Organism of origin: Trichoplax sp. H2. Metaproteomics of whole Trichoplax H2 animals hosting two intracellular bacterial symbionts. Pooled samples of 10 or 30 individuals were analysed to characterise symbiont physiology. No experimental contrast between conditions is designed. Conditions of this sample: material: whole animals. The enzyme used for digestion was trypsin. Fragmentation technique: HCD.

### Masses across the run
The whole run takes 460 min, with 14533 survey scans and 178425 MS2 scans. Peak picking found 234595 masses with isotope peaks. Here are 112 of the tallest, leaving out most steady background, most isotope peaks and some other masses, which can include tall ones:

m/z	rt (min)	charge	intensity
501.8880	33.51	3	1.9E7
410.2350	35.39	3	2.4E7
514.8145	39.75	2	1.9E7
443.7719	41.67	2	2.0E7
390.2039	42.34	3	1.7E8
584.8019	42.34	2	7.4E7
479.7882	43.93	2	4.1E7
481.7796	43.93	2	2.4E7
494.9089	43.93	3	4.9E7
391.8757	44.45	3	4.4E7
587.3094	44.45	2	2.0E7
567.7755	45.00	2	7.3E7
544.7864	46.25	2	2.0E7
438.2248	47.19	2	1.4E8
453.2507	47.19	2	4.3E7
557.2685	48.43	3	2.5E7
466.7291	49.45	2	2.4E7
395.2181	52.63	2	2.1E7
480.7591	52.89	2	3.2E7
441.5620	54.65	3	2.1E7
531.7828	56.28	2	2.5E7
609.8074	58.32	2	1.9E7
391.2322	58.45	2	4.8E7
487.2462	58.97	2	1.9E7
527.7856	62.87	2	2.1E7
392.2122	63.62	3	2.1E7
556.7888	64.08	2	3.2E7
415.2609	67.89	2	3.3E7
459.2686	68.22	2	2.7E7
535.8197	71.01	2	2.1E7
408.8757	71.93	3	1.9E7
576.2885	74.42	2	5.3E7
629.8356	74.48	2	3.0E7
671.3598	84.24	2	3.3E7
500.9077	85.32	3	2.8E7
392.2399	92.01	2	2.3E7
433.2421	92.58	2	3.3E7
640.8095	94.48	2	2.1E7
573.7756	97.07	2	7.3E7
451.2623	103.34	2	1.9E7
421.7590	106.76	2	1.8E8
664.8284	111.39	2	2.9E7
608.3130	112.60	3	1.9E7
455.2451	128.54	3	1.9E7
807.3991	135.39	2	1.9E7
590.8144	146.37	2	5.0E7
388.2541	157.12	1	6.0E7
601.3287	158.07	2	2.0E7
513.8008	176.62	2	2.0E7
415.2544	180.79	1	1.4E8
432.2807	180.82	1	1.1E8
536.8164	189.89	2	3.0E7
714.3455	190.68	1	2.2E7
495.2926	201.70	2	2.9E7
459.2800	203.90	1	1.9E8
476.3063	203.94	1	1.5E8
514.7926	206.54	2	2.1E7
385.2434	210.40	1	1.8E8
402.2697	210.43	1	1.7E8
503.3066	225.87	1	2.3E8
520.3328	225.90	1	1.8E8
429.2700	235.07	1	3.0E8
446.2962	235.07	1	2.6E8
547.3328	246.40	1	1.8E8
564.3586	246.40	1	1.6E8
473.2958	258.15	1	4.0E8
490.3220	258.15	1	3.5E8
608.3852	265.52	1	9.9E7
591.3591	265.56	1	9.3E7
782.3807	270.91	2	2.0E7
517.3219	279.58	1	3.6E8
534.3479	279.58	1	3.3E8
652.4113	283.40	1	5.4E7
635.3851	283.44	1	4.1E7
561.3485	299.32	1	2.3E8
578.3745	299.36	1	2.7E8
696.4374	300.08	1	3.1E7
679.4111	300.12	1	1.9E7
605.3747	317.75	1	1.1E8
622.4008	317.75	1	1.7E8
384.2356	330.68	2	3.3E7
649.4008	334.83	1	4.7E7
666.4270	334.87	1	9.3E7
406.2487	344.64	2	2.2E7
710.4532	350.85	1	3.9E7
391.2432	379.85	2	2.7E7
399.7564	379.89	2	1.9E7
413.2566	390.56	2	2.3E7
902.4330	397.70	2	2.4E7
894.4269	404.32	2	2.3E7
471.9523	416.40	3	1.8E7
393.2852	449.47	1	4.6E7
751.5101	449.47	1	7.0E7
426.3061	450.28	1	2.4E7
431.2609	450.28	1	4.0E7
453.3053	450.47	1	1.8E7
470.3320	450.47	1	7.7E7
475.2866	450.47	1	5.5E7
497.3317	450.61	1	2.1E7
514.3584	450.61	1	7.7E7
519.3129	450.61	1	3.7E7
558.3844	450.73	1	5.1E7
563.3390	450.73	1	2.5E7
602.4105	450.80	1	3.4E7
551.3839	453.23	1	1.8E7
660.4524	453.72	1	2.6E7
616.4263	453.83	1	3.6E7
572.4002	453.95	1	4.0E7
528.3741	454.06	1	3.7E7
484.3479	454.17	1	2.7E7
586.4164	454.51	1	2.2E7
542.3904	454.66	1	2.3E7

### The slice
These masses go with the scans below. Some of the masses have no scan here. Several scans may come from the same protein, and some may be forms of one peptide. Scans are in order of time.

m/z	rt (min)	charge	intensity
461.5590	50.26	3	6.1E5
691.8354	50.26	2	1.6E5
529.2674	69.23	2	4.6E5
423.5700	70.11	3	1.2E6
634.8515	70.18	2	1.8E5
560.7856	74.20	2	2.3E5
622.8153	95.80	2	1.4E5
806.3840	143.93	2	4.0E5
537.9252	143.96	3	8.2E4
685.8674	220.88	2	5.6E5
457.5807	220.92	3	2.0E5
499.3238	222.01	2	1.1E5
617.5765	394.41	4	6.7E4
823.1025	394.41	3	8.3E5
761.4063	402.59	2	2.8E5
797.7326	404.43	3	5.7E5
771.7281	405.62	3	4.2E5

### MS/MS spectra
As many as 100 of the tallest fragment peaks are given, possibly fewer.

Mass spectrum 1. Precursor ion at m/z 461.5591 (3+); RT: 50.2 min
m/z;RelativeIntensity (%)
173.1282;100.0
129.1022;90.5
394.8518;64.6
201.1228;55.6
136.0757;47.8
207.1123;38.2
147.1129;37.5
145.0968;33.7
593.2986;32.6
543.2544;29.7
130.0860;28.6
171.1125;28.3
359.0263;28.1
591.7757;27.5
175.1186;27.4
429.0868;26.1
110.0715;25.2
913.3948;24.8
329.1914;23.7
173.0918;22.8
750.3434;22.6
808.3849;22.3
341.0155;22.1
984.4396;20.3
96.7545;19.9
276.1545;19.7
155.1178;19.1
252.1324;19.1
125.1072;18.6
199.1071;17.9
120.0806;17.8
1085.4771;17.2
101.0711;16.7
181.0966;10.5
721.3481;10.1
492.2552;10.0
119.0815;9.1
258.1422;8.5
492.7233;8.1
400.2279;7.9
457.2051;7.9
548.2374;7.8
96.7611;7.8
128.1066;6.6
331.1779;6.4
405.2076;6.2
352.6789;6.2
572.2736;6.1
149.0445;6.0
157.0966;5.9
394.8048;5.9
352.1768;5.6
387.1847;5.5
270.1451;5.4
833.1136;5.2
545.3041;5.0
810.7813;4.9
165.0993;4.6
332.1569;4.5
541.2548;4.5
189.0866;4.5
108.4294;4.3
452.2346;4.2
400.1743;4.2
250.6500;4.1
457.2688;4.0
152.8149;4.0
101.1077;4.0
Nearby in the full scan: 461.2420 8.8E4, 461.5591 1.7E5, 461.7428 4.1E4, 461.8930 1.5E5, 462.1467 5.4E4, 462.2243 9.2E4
Leading candidate: LSPTAYGC(cam)KEEK [high, 99%]
Source protein: 6-phosphofructo-2-kinase domain-containing protein (TRIADDRAFT_37504, B3RUK6, Trichoplax adhaerens)
Annotation:
147.11  y1
276.15  y2
750.34  y6
913.39  y7
457.21  y7++
984.44  y8
492.72  y8++
1085.48  y9
543.25  y9++
591.78  y10++
394.85  y10+++
201.12  b2
129.10  y1-H2O
130.09  y1-NH3
258.14  y2-H2O
387.18  y3-H2O
173.13  a2
252.13  int(PTA-H2O)
270.15  int(PTA)
101.11  imm. K
136.08  imm. Y

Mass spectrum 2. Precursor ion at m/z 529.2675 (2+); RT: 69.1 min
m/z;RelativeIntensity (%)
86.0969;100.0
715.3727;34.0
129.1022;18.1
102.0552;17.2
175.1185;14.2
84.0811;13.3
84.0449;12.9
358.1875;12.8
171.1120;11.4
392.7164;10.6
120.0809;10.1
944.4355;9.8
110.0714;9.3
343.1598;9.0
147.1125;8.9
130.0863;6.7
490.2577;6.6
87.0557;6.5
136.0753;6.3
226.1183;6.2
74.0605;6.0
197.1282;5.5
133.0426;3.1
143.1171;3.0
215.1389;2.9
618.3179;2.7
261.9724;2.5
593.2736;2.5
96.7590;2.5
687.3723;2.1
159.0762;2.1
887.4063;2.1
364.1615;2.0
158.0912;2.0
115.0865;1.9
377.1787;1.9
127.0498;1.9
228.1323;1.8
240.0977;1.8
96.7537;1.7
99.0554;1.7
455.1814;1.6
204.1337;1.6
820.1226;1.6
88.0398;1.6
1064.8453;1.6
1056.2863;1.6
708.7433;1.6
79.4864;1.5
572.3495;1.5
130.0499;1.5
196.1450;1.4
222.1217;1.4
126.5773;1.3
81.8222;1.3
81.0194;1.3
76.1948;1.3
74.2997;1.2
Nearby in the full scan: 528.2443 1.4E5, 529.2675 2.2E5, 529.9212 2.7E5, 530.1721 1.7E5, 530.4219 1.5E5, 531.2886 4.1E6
Leading candidate: IGGDPQLSDR [high, 99%]
Source protein: 6-phosphofructo-2-kinase domain-containing protein (TRIADDRAFT_37504, B3RUK6, Trichoplax adhaerens)
Annotation:
175.12  y1
377.18  y3
490.26  y4
618.32  y5
715.37  y6
358.19  y6++
887.41  y8
944.44  y9
171.11  b2
228.13  b3
343.16  b4
158.09  y1-NH3
143.12  a2
226.12  int(PQ)
84.04  imm. Q-NH3
86.10  imm. L/I
88.04  imm. D

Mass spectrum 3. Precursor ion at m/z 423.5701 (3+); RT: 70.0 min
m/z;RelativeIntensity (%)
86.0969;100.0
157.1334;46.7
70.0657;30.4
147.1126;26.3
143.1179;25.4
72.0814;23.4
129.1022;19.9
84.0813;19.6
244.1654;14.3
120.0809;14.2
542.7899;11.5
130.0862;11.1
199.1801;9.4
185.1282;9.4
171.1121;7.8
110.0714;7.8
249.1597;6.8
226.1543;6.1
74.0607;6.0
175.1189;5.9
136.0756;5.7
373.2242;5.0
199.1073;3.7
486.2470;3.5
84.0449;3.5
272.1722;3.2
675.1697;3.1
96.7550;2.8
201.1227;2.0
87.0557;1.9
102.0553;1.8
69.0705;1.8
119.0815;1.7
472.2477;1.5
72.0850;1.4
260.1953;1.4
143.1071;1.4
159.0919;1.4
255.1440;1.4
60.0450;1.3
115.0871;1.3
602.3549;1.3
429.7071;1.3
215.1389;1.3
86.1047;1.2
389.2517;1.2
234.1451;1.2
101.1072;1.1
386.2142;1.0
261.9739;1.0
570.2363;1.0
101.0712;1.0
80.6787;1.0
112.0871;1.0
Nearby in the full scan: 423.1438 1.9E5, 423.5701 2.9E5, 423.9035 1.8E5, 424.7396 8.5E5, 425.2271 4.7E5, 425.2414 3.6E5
Leading candidate: AILIDRDNNPK [high, 99%]
Source protein: 3-hydroxyisobutyryl-CoA hydrolase, mitochondrial (TRIADDRAFT_30551, B3S7F3, Trichoplax adhaerens)
Annotation:
147.11  y1
74.06  y1++
244.17  y2
472.25  y4
429.71  y7++
486.25  y8++
542.79  y9++
185.13  b2
129.10  y1-H2O
130.09  y1-NH3
226.15  y2-H2O
157.13  a2
70.07  imm. P
84.08  imm. K-NH3
86.10  imm. L/I
87.06  imm. N
101.11  imm. K
112.09  imm. R-NH3

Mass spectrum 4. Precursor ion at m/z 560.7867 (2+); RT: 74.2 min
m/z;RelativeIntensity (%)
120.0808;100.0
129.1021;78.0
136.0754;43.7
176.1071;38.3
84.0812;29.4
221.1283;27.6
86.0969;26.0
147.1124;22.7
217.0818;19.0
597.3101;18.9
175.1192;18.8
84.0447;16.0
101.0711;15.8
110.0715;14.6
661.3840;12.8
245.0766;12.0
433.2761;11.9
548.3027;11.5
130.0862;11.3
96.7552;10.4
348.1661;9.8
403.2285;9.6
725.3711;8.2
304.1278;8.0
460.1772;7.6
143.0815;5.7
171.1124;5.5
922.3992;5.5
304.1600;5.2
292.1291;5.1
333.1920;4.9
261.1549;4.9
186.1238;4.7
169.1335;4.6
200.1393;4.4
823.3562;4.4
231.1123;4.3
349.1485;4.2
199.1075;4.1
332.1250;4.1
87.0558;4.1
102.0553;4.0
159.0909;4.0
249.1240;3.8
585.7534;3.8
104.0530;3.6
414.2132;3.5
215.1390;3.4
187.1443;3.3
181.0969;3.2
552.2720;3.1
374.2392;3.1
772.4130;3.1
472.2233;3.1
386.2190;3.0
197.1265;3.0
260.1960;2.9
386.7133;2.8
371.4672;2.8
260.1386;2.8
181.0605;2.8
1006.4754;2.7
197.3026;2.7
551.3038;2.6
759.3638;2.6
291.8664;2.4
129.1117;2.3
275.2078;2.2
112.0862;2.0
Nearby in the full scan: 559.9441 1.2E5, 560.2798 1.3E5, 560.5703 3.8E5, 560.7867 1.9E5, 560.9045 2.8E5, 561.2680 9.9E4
Leading candidate: (pyro)-QGYQLDTGKK [high, 99%]
Source protein: EGF-like domain-containing protein (TRIADDRAFT_33760, B3SD52, Trichoplax adhaerens)
Annotation:
147.11  y1
275.21  y2
433.28  y4
548.30  y5
661.38  y6
332.13  b3
460.18  b4
129.10  y1-H2O
130.09  y1-NH3
772.41  y7-NH3
386.22  y7-H2O++
386.71  y7-NH3++
84.04  a1
304.13  a3
552.27  prec-NH3++
349.15  int(GYQ)
84.08  imm. K-NH3
86.10  imm. L/I
101.07  imm. Q
136.08  imm. Y

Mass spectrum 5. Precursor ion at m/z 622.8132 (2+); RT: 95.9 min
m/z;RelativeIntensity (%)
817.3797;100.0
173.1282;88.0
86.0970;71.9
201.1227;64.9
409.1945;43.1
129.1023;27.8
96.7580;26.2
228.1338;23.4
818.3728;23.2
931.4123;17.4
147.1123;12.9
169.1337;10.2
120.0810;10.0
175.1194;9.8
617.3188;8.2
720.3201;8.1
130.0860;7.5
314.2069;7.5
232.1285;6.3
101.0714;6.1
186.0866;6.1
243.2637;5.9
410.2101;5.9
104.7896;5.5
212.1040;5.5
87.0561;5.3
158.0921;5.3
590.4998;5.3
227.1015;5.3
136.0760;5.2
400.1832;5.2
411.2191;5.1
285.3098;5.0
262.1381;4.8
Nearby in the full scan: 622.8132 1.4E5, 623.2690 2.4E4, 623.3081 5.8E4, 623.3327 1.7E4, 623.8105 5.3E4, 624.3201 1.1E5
Leading candidate: unassigned

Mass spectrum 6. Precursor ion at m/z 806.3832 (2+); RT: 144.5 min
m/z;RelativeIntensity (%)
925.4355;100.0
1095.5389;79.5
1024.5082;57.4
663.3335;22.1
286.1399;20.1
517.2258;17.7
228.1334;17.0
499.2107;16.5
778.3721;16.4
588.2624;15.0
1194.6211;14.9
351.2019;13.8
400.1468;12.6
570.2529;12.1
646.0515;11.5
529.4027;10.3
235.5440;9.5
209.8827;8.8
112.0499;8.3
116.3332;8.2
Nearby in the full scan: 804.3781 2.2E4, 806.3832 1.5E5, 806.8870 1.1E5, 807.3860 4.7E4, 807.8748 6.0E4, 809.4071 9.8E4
Leading candidate: SGSGEVAVFDATNTTR [fairly high, 90%]
Source protein: 6-phosphofructo-2-kinase domain-containing protein (TRIADDRAFT_37504, B3RUK6, Trichoplax adhaerens)
Annotation:
663.33  y6
778.37  y7
925.44  y8
1024.51  y9
1095.54  y10
1194.62  y11
517.23  b6
588.26  b7
400.15  b5-H2O
499.21  b6-H2O
570.25  b7-H2O
286.14  int(GEV)

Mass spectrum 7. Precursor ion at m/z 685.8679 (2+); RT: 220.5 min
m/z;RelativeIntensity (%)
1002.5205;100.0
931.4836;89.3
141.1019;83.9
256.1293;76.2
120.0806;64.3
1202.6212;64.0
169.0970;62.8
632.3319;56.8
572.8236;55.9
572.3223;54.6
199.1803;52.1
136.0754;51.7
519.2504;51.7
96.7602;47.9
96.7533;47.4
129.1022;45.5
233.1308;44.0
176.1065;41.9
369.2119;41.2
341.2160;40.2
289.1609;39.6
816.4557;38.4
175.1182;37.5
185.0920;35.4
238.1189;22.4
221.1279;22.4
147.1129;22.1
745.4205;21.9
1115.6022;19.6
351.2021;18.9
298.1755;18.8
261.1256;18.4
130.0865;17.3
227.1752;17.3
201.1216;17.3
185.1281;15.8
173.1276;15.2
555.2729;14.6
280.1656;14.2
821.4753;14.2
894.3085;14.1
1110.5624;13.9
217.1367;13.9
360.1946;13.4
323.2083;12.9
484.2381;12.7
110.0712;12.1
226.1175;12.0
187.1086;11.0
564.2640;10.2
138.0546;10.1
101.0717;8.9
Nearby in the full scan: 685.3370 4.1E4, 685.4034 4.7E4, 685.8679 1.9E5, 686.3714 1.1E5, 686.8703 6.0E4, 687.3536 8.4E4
Leading candidate: APSLADALLTENR [high, 99%]
Source protein: 3-hydroxyisobutyryl-CoA hydrolase, mitochondrial (TRIADDRAFT_30551, B3S7F3, Trichoplax adhaerens)
Annotation:
175.12  y1
289.16  y2
519.25  y4
632.33  y5
745.42  y6
816.46  y7
931.48  y8
1002.52  y9
1115.60  y10
1202.62  y11
169.10  b2
256.13  b3
369.21  b4
555.27  b6
238.12  b3-H2O
351.20  b4-H2O
141.10  a2
341.22  a4
173.13  int(SL-CO)
185.09  int(PS)
185.13  int(LA)
199.18  int(LL-CO)
201.12  int(SL)
227.18  int(LL)
280.17  int(PSL-H2O)
298.18  int(PSL)
484.24  int(PSLAD)

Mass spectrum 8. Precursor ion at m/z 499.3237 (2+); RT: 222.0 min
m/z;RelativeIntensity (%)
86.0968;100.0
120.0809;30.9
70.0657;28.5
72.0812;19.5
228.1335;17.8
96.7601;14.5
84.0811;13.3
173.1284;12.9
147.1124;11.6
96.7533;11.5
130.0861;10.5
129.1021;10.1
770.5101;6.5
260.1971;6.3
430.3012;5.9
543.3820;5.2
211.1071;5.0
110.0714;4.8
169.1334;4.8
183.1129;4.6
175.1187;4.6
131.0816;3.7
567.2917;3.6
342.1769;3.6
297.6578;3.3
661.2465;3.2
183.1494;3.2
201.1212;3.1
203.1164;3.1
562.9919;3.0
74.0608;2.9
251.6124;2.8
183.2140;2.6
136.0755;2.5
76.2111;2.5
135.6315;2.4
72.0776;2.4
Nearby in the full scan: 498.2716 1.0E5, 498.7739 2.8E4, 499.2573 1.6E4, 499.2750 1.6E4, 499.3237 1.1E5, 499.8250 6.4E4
Leading candidate: LNNLIGILK [high, 99%]
Source protein: 3-hydroxyisobutyryl-CoA hydrolase, mitochondrial (TRIADDRAFT_30551, B3S7F3, Trichoplax adhaerens)
Annotation:
147.11  y1
260.20  y2
430.30  y4
543.38  y5
770.51  y7
228.13  b2
342.18  b3
129.10  y1-H2O
130.09  y1-NH3
211.11  b2-NH3
84.08  imm. K-NH3
86.10  imm. L/I

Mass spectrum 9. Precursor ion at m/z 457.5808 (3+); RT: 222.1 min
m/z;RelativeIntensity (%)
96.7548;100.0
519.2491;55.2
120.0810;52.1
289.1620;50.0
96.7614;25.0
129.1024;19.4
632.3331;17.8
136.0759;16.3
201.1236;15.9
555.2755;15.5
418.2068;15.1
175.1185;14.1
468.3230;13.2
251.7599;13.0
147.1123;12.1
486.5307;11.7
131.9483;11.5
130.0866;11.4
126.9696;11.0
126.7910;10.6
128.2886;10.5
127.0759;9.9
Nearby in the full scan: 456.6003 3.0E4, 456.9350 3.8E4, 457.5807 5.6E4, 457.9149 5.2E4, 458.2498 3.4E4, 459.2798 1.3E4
Same neutral mass as scan 7, at another charge, but 2 min later. The peaks in common include that scan's b6, y1, y2, y4 and y5.
Leading candidate: APSLADALLTENR [high, 99%]
Source protein: 3-hydroxyisobutyryl-CoA hydrolase, mitochondrial (TRIADDRAFT_30551, B3S7F3, Trichoplax adhaerens)
Annotation:
175.12  y1
289.16  y2
418.21  y3
519.25  y4
632.33  y5
555.28  b6

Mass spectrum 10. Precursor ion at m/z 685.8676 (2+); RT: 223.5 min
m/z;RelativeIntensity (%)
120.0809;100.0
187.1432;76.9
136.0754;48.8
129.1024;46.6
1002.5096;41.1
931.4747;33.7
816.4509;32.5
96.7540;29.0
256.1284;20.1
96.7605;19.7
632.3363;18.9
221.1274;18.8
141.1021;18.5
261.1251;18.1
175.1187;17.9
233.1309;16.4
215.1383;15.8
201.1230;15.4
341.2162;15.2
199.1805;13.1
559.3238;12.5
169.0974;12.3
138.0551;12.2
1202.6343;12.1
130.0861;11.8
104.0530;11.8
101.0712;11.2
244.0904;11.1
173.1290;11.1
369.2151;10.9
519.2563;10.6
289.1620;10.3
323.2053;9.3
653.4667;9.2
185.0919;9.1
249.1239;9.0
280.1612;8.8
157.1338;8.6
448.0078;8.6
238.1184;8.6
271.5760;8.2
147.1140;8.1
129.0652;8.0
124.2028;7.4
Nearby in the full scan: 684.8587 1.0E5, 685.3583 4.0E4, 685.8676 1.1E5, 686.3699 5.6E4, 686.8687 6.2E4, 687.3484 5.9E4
Same neutral mass as scan 9, at another charge. The peaks in common include that scan's y1, y2, y4 and y5.
Leading candidate: APSLADALLTENR [high, 99%]
Source protein: 3-hydroxyisobutyryl-CoA hydrolase, mitochondrial (TRIADDRAFT_30551, B3S7F3, Trichoplax adhaerens)
Annotation:
175.12  y1
289.16  y2
519.26  y4
632.34  y5
816.45  y7
931.47  y8
1002.51  y9
1202.63  y11
169.10  b2
256.13  b3
369.22  b4
238.12  b3-H2O
141.10  a2
341.22  a4

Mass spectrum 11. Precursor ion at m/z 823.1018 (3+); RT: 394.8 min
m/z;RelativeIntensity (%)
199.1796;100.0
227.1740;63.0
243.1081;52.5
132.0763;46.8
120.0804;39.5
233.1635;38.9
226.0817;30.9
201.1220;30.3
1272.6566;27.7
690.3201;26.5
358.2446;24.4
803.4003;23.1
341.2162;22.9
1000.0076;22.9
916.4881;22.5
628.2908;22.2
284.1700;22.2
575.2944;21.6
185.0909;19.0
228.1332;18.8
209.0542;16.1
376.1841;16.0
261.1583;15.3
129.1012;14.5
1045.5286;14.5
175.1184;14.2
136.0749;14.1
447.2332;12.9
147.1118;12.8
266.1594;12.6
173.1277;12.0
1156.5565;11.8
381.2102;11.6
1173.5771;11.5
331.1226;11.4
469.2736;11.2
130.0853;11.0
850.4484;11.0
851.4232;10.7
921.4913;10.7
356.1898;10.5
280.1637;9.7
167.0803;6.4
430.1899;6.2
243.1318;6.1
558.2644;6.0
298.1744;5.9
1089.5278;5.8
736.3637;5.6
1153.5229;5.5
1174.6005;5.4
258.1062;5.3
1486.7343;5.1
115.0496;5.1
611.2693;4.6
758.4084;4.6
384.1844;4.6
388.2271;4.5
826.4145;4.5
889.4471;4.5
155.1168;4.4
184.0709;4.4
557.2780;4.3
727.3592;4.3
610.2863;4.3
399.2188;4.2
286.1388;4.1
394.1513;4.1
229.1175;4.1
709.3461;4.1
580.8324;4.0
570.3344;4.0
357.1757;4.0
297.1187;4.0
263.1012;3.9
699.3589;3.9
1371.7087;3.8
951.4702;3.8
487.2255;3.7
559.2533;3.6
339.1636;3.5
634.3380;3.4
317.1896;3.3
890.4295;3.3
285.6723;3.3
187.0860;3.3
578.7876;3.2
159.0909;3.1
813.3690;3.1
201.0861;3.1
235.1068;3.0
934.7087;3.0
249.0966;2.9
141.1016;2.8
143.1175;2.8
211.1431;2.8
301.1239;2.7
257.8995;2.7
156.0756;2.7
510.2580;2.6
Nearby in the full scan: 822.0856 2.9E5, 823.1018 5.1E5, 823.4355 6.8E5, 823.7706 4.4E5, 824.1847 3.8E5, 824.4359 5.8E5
Leading candidate: LINQPSITNDVVQEILDQYHK [high, 99%]
Source protein: 3-hydroxyisobutyryl-CoA hydrolase, mitochondrial (TRIADDRAFT_30551, B3S7F3, Trichoplax adhaerens)
Annotation:
147.11  y1
284.17  y2
447.23  y3
575.29  y4
690.32  y5
803.40  y6
916.49  y7
1045.53  y8
1173.58  y9
1272.66  y10
1371.71  y11
1486.73  y12
851.42  y14++
951.47  y16++
1000.01  y17++
227.17  b2
341.22  b3
469.27  b4
129.10  y1-H2O
130.09  y1-NH3
266.16  y2-H2O
557.28  y4-H2O
558.26  y4-NH3
1156.56  y9-NH3
578.79  y9-NH3++
850.45  b8-NH3
199.18  a2
167.08  int(PS-H2O)
173.13  int(SI-CO)
185.09  int(PS)
201.12  int(SI)
228.13  int(IN)
229.12  int(LD)
243.11  int(NQ)
243.13  int(EI)
258.11  int(QE)
280.16  int(PSI-H2O)
298.17  int(PSI)
331.12  int(TND)
339.16  int(VQE-H2O)
356.19  int(INQ)
357.18  int(VQE)
399.22  int(PSIT)
430.19  int(TNDV)
628.29  int(PSITND)
136.07  imm. Y

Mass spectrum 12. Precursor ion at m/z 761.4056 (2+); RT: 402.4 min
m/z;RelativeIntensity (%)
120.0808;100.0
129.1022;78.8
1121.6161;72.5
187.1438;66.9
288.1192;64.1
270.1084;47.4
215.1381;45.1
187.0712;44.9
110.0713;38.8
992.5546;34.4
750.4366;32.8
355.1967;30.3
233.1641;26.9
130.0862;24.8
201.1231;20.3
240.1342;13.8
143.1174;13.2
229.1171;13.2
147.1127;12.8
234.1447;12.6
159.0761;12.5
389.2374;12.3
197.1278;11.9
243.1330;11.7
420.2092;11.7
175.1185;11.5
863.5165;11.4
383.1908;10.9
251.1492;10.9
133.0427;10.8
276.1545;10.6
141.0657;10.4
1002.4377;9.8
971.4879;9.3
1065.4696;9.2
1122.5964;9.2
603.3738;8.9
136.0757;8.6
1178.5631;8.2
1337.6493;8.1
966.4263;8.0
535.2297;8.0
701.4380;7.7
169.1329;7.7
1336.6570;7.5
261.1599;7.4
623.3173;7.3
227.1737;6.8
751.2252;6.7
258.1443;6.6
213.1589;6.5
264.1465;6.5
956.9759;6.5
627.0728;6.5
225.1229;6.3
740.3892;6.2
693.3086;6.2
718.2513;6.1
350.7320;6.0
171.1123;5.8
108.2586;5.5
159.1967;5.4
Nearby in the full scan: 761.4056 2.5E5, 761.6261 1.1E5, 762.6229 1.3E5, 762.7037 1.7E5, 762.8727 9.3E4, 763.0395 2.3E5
Leading candidate: GETIEEIFTLLEK [high, 99%]
Source protein: 3-hydroxyisobutyryl-CoA hydrolase, mitochondrial (TRIADDRAFT_30551, B3S7F3, Trichoplax adhaerens)
Annotation:
147.11  y1
276.15  y2
389.24  y3
603.37  y5
750.44  y6
863.52  y7
992.55  y8
1121.62  y9
187.07  b2
288.12  b3
129.10  y1-H2O
130.09  y1-NH3
258.14  y2-H2O
270.11  b3-H2O
383.19  b4-H2O
159.08  a2
187.14  int(TI-CO)
197.13  int(TI-H2O)
215.14  int(TI)
225.12  int(IE-H2O)
227.17  int(LL)
233.16  int(IF-CO)
243.13  int(IE)
261.16  int(IF)
120.08  imm. F

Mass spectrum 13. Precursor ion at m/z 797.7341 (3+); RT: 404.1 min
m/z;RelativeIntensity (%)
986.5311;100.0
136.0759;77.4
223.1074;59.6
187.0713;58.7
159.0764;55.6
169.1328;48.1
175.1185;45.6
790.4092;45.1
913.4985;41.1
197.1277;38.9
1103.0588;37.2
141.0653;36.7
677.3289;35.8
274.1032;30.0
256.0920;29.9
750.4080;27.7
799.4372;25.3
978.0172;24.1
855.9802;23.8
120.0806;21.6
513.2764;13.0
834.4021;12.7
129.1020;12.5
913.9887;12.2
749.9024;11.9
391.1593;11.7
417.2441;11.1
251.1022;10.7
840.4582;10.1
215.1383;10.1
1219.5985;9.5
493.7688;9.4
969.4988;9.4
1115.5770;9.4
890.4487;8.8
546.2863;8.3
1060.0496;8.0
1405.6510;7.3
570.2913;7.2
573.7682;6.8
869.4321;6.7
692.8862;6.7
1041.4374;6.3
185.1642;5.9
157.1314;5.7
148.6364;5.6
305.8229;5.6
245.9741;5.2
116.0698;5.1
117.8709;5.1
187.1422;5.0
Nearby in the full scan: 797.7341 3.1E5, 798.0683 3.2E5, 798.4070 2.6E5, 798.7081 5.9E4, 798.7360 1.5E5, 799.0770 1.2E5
Leading candidate: GESYEDLVNRLEPVIMELER [high, 99%]
Source protein: 6-phosphofructo-2-kinase domain-containing protein (TRIADDRAFT_37504, B3RUK6, Trichoplax adhaerens)
Annotation:
175.12  y1
417.24  y3
546.29  y4
677.33  y5
790.41  y6
986.53  y8
493.77  y8++
1115.58  y9
692.89  y11++
749.90  y12++
799.44  y13++
855.98  y14++
913.50  y15++
978.02  y16++
1103.06  y18++
187.07  b2
274.10  b3
1405.65  b12
969.50  y8-NH3
256.09  b3-H2O
159.08  a2
169.13  int(PV-CO)
197.13  int(PV)
223.11  int(SY-CO)
251.10  int(SY)
513.28  int(NRLE)
570.29  int(PVIME)
136.08  imm. Y

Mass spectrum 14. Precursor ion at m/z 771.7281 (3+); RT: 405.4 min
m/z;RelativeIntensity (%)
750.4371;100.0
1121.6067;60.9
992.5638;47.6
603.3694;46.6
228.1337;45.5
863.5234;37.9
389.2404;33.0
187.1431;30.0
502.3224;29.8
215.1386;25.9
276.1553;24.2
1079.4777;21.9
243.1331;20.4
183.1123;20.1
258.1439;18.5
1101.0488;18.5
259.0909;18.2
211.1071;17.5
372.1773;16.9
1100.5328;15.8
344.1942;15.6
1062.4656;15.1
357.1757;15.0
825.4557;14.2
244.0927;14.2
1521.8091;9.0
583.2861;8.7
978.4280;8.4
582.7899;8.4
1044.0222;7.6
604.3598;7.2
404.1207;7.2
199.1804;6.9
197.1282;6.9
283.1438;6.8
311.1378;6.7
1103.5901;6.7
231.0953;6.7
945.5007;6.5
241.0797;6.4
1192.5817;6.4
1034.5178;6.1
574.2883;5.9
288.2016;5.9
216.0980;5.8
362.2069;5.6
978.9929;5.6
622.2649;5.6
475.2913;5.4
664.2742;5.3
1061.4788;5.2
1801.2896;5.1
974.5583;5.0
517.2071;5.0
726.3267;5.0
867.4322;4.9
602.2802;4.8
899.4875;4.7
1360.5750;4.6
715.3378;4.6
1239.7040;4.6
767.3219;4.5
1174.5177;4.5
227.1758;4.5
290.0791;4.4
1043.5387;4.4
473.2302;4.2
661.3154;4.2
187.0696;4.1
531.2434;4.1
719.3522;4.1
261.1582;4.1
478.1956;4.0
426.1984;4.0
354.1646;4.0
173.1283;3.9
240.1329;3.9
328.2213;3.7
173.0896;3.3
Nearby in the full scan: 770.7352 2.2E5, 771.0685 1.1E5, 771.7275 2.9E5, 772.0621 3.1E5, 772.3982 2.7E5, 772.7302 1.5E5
Against scan 12, the neutral mass is about 791.37 Da heavier. Shared peaks include scan 12's y2, y3, y5, y6, y7, y8 and y9. Shifted by that mass: that scan's b2 to 978.43 (b8 here), b3 to 1079.48 (b9 here).
Leading candidate: INEC(cam)FKGETIEEIFTLLEK [high, 99%]
Source protein: 3-hydroxyisobutyryl-CoA hydrolase, mitochondrial (TRIADDRAFT_30551, B3S7F3, Trichoplax adhaerens)
Annotation:
276.16  y2
389.24  y3
502.32  y4
603.37  y5
750.44  y6
863.52  y7
992.56  y8
1121.61  y9
1521.81  y13
825.46  y14++
978.99  y16++
1100.53  y18++
228.13  b2
357.18  b3
517.21  b4
664.27  b5
978.43  b8
1079.48  b9
661.32  b11++
258.14  y2-H2O
974.56  y8-H2O
1103.59  y9-H2O
1034.52  y17-H2O++
211.11  b2-NH3
1061.48  b9-H2O
1062.47  b9-NH3
531.24  b9-H2O++
187.07  int(GE)
187.14  int(TI-CO)
197.13  int(TI-H2O)
199.18  int(LL-CO)
215.14  int(TI)
216.10  int(NE-CO)
227.18  int(LL)
231.10  int(ET)
241.08  int(EE-H2O)
243.13  int(IE)
244.09  int(NE)
259.09  int(EE)
261.16  int(IF)
290.08  int(EC(cam))
328.22  int(TLL)
344.19  int(IFT-H2O)
354.16  int(IEE-H2O)
362.21  int(IFT)
372.18  int(IEE)
404.12  int(NEC(cam))
475.29  int(IFTL)

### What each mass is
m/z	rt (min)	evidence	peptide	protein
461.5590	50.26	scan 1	LSPTAYGC(cam)KEEK	6-phosphofructo-2-kinase domain-containing protein (B3RUK6)
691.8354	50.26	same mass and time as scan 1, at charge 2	LSPTAYGC(cam)KEEK	6-phosphofructo-2-kinase domain-containing protein (B3RUK6)
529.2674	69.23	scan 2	IGGDPQLSDR	6-phosphofructo-2-kinase domain-containing protein (B3RUK6)
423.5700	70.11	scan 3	AILIDRDNNPK	3-hydroxyisobutyryl-CoA hydrolase, mitochondrial (B3S7F3)
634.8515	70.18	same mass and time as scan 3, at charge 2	AILIDRDNNPK	3-hydroxyisobutyryl-CoA hydrolase, mitochondrial (B3S7F3)
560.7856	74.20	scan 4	(pyro)-QGYQLDTGKK	EGF-like domain-containing protein (B3SD52)
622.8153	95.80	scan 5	unknown	-
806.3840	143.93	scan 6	SGSGEVAVFDATNTTR	6-phosphofructo-2-kinase domain-containing protein (B3RUK6)
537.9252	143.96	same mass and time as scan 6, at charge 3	SGSGEVAVFDATNTTR	6-phosphofructo-2-kinase domain-containing protein (B3RUK6)
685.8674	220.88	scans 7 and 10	APSLADALLTENR	3-hydroxyisobutyryl-CoA hydrolase, mitochondrial (B3S7F3)
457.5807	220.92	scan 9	APSLADALLTENR	3-hydroxyisobutyryl-CoA hydrolase, mitochondrial (B3S7F3)
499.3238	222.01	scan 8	LNNLIGILK	3-hydroxyisobutyryl-CoA hydrolase, mitochondrial (B3S7F3)
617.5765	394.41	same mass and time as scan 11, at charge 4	LINQPSITNDVVQEILDQYHK	3-hydroxyisobutyryl-CoA hydrolase, mitochondrial (B3S7F3)
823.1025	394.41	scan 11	LINQPSITNDVVQEILDQYHK	3-hydroxyisobutyryl-CoA hydrolase, mitochondrial (B3S7F3)
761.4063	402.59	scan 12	GETIEEIFTLLEK	3-hydroxyisobutyryl-CoA hydrolase, mitochondrial (B3S7F3)
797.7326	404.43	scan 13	GESYEDLVNRLEPVIMELER	6-phosphofructo-2-kinase domain-containing protein (B3RUK6)
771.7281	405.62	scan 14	INEC(cam)FKGETIEEIFTLLEK	3-hydroxyisobutyryl-CoA hydrolase, mitochondrial (B3S7F3)

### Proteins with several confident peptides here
- Scans 1, 2, 6 and 13: 4 peptides of 6-phosphofructo-2-kinase domain-containing protein (TRIADDRAFT_37504, B3RUK6, Trichoplax adhaerens). These scans cover residues 115-130, 263-272, 363-382 and 423-434 of its 461 residues.
- Scans 3, 7, 8, 9, 10, 11, 12 and 14: 6 peptides of 3-hydroxyisobutyryl-CoA hydrolase, mitochondrial (TRIADDRAFT_30551, B3S7F3, Trichoplax adhaerens). These scans cover residues 97-105, 202-222, 238-256, 290-302 and 319-329 of its 360 residues.